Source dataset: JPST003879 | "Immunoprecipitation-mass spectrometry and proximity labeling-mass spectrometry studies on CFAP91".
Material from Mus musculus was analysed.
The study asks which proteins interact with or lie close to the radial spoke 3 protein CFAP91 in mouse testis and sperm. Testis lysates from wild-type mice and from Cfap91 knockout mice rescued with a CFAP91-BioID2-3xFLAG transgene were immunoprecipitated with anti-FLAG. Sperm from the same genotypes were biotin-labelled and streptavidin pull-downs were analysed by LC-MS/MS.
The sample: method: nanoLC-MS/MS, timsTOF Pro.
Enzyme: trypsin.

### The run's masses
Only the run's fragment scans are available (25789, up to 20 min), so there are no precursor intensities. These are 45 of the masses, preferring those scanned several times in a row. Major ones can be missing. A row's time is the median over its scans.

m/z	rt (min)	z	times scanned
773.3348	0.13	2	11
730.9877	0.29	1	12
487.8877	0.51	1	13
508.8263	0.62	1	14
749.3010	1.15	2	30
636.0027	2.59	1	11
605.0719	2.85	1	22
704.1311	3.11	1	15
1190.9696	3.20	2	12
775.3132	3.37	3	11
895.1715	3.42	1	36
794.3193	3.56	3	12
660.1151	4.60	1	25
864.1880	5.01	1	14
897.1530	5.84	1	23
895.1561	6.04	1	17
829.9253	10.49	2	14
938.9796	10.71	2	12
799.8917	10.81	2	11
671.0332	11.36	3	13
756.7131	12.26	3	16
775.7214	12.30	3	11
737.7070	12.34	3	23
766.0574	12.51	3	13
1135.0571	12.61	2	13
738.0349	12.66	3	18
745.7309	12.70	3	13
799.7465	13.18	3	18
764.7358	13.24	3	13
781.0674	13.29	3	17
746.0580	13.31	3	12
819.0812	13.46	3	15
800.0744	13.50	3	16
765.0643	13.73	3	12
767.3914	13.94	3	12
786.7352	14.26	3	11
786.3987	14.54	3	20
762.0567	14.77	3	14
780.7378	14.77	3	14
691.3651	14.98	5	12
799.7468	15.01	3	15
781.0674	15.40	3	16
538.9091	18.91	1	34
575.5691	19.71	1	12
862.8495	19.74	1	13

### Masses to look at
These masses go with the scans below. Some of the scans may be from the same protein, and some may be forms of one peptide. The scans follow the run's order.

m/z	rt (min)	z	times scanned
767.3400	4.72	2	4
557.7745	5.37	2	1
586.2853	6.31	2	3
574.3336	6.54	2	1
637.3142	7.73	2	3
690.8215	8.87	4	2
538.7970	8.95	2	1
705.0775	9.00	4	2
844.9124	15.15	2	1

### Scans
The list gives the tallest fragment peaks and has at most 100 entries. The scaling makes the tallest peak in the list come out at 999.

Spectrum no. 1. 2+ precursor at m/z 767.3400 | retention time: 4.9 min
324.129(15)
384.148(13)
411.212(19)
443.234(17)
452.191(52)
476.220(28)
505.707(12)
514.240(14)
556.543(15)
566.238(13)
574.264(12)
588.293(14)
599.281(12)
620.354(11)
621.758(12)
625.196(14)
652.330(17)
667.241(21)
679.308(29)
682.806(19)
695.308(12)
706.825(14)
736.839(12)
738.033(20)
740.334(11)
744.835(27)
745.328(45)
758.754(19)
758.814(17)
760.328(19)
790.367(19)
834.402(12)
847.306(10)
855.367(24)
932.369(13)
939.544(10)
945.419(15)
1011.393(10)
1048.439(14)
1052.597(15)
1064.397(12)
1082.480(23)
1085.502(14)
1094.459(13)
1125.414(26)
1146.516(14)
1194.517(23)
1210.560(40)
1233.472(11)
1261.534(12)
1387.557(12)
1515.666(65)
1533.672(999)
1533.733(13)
Fragment annotation:
740.334 → y7+
855.367 → y8+
1082.480 → y10+
1210.560 → y11+
324.129 → b2+
452.191 → b3+
566.238 → b4+
679.308 → b5+
1011.393 → b8+
1387.557 → b12+
476.220 → y9-NH3++
758.814 → prec-NH3++
1533.672 → prec+
Proposed peptides:
- (cam)-HEQNIDC(cam)GGGYVK	speculative, 30%
- H(cam)EQNIDC(cam)GGGYVK	speculative, 5%

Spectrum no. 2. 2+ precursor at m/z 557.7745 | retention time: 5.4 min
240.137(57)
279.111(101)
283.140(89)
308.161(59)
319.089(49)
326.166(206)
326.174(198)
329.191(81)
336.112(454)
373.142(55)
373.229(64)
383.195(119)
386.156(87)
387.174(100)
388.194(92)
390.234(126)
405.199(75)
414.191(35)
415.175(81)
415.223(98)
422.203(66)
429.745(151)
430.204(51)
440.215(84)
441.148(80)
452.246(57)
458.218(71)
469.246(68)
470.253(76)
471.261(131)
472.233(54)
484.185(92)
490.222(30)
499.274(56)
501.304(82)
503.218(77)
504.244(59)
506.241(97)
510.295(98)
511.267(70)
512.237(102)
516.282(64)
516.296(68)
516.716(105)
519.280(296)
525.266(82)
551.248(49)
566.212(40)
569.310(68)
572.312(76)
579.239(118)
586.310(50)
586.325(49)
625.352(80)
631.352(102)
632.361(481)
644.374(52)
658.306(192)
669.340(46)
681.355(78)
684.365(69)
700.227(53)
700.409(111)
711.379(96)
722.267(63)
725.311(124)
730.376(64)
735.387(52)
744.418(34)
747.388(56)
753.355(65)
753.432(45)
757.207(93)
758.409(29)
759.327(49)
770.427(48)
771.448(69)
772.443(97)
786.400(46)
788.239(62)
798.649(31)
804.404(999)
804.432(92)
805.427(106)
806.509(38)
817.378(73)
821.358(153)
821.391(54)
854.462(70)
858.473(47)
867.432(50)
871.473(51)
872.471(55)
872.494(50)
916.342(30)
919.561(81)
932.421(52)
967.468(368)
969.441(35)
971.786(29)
Fragment annotation:
390.234 → y3+
519.280 → y4+
632.361 → y5+
747.388 → y6+
804.404 → y7+
967.468 → y8+
725.311 → b6+
786.400 → y7-H2O+
283.140 → a2+
Proposed peptides:
- FYGDLEKDK	firm, 99%

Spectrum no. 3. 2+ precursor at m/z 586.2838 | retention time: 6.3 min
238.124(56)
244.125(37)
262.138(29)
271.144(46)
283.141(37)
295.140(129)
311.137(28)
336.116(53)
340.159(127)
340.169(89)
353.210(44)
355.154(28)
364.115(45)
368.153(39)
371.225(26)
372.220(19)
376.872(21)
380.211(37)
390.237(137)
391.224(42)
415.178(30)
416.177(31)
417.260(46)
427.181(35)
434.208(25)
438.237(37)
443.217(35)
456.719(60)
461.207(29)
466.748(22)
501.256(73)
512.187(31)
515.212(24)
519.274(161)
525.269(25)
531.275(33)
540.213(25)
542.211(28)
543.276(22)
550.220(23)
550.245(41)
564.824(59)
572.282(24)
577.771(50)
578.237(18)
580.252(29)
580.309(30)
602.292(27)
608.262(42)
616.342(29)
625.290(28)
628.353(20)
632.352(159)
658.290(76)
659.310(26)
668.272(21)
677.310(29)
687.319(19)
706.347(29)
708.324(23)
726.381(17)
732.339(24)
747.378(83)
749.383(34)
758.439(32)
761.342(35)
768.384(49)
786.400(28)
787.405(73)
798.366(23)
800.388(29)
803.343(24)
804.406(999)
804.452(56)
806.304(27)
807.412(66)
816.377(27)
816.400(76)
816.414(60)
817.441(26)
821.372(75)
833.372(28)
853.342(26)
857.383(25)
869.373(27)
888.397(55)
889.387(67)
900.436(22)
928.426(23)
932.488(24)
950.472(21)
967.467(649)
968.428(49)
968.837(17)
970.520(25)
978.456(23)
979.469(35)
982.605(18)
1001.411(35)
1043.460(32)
Compared with scan 2, the neutral mass is about 57.02 Da heavier. The peaks in common include that scan's y3+, y4+, y5+, y6+, y7+ and y8+.
Fragment annotation:
262.138 → y2+
390.237 → y3+
519.274 → y4+
632.352 → y5+
747.378 → y6+
804.406 → y7+
967.467 → y8+
368.153 → b2+
540.213 → b4+
244.125 → y2-H2O+
372.220 → y3-H2O+
501.256 → y4-H2O+
786.400 → y7-H2O+
340.169 → a2+
577.771 → prec-NH3++
336.116 → YGD internal
371.225 → LEK internal
415.178 → GDLE internal
Proposed peptides:
- (cam)-FYGDLEKDK	good, 85%

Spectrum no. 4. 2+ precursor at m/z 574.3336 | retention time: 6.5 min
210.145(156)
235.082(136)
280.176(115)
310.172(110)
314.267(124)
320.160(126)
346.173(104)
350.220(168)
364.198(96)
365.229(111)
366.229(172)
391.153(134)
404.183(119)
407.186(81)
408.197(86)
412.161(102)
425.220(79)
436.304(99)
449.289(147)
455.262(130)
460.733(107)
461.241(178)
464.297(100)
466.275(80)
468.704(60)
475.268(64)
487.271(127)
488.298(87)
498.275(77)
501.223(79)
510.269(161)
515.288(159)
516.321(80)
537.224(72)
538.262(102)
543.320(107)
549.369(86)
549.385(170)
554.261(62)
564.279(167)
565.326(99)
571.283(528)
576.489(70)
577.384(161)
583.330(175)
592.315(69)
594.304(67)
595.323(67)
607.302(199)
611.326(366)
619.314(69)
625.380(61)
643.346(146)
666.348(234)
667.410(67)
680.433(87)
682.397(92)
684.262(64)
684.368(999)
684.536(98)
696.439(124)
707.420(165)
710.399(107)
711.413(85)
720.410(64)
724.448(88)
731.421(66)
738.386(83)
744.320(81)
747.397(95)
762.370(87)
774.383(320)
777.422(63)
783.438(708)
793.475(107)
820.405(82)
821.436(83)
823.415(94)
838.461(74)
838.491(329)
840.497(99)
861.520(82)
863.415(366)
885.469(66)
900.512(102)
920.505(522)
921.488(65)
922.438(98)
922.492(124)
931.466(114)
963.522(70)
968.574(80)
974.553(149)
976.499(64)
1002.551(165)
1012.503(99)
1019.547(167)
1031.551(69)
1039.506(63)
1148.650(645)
Fragment annotation:
310.172 → y2+
571.283 → y4+
684.368 → y5+
783.438 → y6+
920.505 → y7+
365.229 → b3+
464.297 → b4+
577.384 → b5+
724.448 → b6+
838.491 → b7+
407.186 → y3-NH3+
554.261 → y4-NH3+
707.420 → b6-NH3+
436.304 → a4+
549.385 → a5+
565.326 → prec-H2O++
350.220 → HVI internal
449.289 → VHVI internal
538.262 → IFNY internal
Proposed peptides:
- KVHVIFNYK	firm, 99%

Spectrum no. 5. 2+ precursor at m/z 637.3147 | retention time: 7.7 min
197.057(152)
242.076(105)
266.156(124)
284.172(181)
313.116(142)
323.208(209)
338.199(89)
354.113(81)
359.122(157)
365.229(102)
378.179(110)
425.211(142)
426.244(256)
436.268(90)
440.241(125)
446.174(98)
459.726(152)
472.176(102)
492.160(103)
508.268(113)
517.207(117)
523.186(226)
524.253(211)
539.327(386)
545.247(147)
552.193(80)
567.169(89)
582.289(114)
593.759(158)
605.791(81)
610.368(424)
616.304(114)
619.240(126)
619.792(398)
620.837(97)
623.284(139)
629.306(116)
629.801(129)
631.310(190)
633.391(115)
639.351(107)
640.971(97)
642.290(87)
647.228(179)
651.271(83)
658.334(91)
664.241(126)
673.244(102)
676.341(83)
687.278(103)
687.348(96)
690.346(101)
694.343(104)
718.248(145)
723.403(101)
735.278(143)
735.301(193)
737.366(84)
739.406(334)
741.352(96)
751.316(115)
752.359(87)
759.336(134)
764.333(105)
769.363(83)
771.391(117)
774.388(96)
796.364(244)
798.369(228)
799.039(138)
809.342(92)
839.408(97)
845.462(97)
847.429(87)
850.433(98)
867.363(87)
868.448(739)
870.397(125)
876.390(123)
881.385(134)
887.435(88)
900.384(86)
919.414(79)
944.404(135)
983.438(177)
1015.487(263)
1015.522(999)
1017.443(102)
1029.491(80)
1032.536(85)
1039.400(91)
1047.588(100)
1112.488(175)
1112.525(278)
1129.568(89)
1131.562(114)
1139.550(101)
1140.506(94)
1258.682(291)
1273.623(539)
Fragment annotation:
284.172 → y2+
426.244 → y4+
539.327 → y5+
610.368 → y6+
739.406 → y7+
868.448 → y8+
1015.522 → y9+
508.268 → y9++
1129.568 → y10+
735.301 → b6+
919.414 → b8+
850.433 → y8-H2O+
1112.525 → y10-NH3+
242.076 → b2-NH3+
517.207 → b4-H2O+
647.228 → b5-NH3+
378.179 → a3+
1273.623 → prec+
Proposed peptides:
- (cam)-SNFEEALAAHK	fair, 80%

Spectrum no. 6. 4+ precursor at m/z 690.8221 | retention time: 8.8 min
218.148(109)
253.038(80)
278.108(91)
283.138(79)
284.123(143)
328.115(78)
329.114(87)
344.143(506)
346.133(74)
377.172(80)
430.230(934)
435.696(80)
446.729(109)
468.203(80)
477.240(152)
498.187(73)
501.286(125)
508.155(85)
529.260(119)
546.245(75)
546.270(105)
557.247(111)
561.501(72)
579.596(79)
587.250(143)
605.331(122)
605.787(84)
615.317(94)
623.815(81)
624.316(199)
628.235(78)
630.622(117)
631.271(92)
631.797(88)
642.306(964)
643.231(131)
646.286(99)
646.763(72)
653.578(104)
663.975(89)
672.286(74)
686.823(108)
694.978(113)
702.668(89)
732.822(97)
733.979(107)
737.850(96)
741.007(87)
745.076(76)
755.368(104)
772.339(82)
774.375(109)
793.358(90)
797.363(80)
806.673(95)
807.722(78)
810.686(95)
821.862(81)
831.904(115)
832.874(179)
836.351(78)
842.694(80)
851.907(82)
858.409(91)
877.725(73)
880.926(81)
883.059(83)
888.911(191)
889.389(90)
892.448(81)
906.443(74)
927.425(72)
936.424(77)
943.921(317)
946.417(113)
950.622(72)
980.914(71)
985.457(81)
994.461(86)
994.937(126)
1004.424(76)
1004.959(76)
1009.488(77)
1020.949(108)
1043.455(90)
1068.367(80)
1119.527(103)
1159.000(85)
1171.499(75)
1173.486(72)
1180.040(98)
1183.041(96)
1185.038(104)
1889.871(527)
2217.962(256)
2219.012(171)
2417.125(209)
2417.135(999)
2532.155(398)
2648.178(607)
Fragment annotation:
218.148 → y2+
430.230 → y4+
642.306 → y6+
892.448 → y8+
446.729 → y8++
623.815 → y11++
774.375 → y13++
2219.012 → y19+
2417.125 → y21+
2532.155 → y22+
883.059 → y23+++
344.143 → b3+
821.862 → b14++
615.317 → y11-NH3++
936.424 → y16-NH3++
994.937 → b17-NH3++
284.123 → PDA internal
328.115 → DDP internal
477.240 → PEHI internal
529.260 → PTDSK internal
643.231 → PEDWD internal
Proposed peptides:
- IDDPTDSKPEDWDKPEHIPDPDAK	firm, 99%

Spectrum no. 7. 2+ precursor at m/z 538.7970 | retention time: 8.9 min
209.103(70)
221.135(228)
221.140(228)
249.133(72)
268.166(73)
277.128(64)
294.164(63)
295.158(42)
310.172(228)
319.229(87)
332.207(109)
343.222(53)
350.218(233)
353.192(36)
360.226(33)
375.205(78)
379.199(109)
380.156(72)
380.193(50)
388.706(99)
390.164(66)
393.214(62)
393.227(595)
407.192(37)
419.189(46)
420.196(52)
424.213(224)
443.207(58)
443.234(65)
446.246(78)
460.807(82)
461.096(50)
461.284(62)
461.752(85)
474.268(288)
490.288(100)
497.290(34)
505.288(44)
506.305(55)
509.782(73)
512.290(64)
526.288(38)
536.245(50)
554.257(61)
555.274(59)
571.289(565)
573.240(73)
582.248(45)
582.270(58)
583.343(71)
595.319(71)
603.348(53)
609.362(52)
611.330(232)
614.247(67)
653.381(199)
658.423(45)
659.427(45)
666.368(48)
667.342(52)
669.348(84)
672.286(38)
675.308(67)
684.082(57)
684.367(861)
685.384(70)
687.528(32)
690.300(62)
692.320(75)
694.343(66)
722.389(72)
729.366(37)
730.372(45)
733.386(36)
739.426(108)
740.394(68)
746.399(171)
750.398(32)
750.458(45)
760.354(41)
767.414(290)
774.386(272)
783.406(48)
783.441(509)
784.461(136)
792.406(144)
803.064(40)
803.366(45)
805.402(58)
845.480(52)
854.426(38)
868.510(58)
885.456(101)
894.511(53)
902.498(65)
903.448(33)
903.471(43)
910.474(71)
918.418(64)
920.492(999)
Compared with scan 4, this peptide measures about 71.07 Da lighter. Recurring here: scan 4's y2+, y4+, y5+, y6+ and y7+. Moved by the same mass: that scan's b4+ to 393.227 (b3+ here), b5+ to 506.305 (b4+ here), b6+ to 653.381 (b5+ here), b7+ to 767.414 (b6+ here).
Fragment annotation:
310.172 → y2+
424.213 → y3+
571.289 → y4+
684.367 → y5+
783.441 → y6+
920.492 → y7+
393.227 → b3+
506.305 → b4+
653.381 → b5+
767.414 → b6+
407.192 → y3-NH3+
554.257 → y4-NH3+
667.342 → y5-NH3+
903.471 → y7-NH3+
750.398 → b6-NH3+
375.205 → b6-H2O++
350.218 → HVI internal
360.226 → VIF internal
474.268 → VIFN internal
Proposed peptides:
- (cam)-VHVIFNYK	good, 90%

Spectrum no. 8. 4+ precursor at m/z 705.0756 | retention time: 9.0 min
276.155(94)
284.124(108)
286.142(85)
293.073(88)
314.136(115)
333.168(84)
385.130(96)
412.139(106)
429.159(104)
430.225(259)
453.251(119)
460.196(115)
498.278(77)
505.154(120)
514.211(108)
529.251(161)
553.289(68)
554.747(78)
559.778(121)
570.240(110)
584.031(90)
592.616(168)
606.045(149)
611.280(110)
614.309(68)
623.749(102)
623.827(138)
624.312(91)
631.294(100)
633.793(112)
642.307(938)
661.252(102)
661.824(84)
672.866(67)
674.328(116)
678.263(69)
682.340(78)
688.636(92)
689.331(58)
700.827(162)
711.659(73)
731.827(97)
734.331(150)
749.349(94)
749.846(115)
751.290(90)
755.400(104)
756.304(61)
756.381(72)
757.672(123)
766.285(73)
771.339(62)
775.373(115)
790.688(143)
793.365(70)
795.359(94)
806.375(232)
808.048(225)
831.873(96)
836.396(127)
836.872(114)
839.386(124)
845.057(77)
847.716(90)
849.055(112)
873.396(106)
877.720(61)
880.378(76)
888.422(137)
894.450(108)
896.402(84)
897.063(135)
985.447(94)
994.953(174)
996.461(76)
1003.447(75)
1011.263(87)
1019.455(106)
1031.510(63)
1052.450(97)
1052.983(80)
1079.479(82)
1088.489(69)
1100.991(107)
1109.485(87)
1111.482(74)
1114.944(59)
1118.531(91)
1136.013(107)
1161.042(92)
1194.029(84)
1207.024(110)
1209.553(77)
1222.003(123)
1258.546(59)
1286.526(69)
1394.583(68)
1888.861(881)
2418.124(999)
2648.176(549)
Fragment annotation:
333.168 → y3+
430.225 → y4+
642.307 → y6+
755.400 → y7+
1118.531 → y10+
559.778 → y10++
623.827 → y11++
831.873 → y14++
896.402 → y15++
1888.861 → y16+
806.375 → y21+++
633.793 → y22++++
286.142 → b2+
1088.489 → b18++
1100.991 → y19-H2O++
1079.479 → b18-H2O++
700.827 → prec-NH3++++
284.124 → PDA internal
429.159 → DDPT internal
Proposed peptides:
- (cam)-IDDPTDSKPEDWDKPEHIPDPDAK	speculative, 25%
- ID(cam)DPTDSKPEDWDKPEHIPDPDAK	speculative, 5%

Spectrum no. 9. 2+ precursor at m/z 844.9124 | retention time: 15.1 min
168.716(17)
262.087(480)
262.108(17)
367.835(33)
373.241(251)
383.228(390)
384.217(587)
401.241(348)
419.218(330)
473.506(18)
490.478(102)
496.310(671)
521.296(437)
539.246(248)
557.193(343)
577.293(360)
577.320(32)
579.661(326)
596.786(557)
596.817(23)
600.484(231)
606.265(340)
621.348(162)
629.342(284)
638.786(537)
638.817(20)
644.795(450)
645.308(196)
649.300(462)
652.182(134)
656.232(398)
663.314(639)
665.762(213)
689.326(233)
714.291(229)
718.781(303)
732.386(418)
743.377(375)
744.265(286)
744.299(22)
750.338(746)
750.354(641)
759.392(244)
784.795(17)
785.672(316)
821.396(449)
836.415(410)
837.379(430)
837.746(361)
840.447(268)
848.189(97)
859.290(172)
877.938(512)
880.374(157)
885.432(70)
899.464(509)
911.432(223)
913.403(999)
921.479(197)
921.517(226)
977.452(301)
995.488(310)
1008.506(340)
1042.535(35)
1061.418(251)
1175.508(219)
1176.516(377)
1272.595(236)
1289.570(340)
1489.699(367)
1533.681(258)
Fragment annotation:
663.314 → y6+
750.338 → y7+
913.403 → y8+
1175.508 → y10+
644.795 → y11++
401.241 → b4+
629.342 → b6+
645.308 → y6-H2O+
383.228 → b4-H2O+
496.310 → b5-H2O+
921.479 → b8-H2O+
1008.506 → b9-H2O+
373.241 → a4+
836.415 → prec-NH3++
539.246 → IDFY internal
Proposed peptides:
- SISLIDFYSGEC(cam)VAK	good, 90%

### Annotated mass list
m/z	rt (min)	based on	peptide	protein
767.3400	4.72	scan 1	(cam)-HEQNIDC(cam)GGGYVK (only a guess)	Calr, if the peptide is right
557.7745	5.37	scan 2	FYGDLEKDK	Calr
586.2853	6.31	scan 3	(cam)-FYGDLEKDK	Calr
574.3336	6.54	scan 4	KVHVIFNYK	Calr
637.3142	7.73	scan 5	(cam)-SNFEEALAAHK (uncertain)	P4hb, if the peptide is right
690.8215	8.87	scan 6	IDDPTDSKPEDWDKPEHIPDPDAK	Calr
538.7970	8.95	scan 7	(cam)-VHVIFNYK	Calr
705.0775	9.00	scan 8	(cam)-IDDPTDSKPEDWDKPEHIPDPDAK (only a guess)	Calr, if the peptide is right
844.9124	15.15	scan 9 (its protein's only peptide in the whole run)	SISLIDFYSGEC(cam)VAK	Wdr62 (rests on one peptide)

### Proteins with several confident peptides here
- Scans 2, 3, 4, 6 and 7: 4 peptides of Calreticulin (Calr, P14211). These scans cover residues 56-64, 143-151 and 225-248 of its 416 residues. Scans 1 and 8 may belong here too.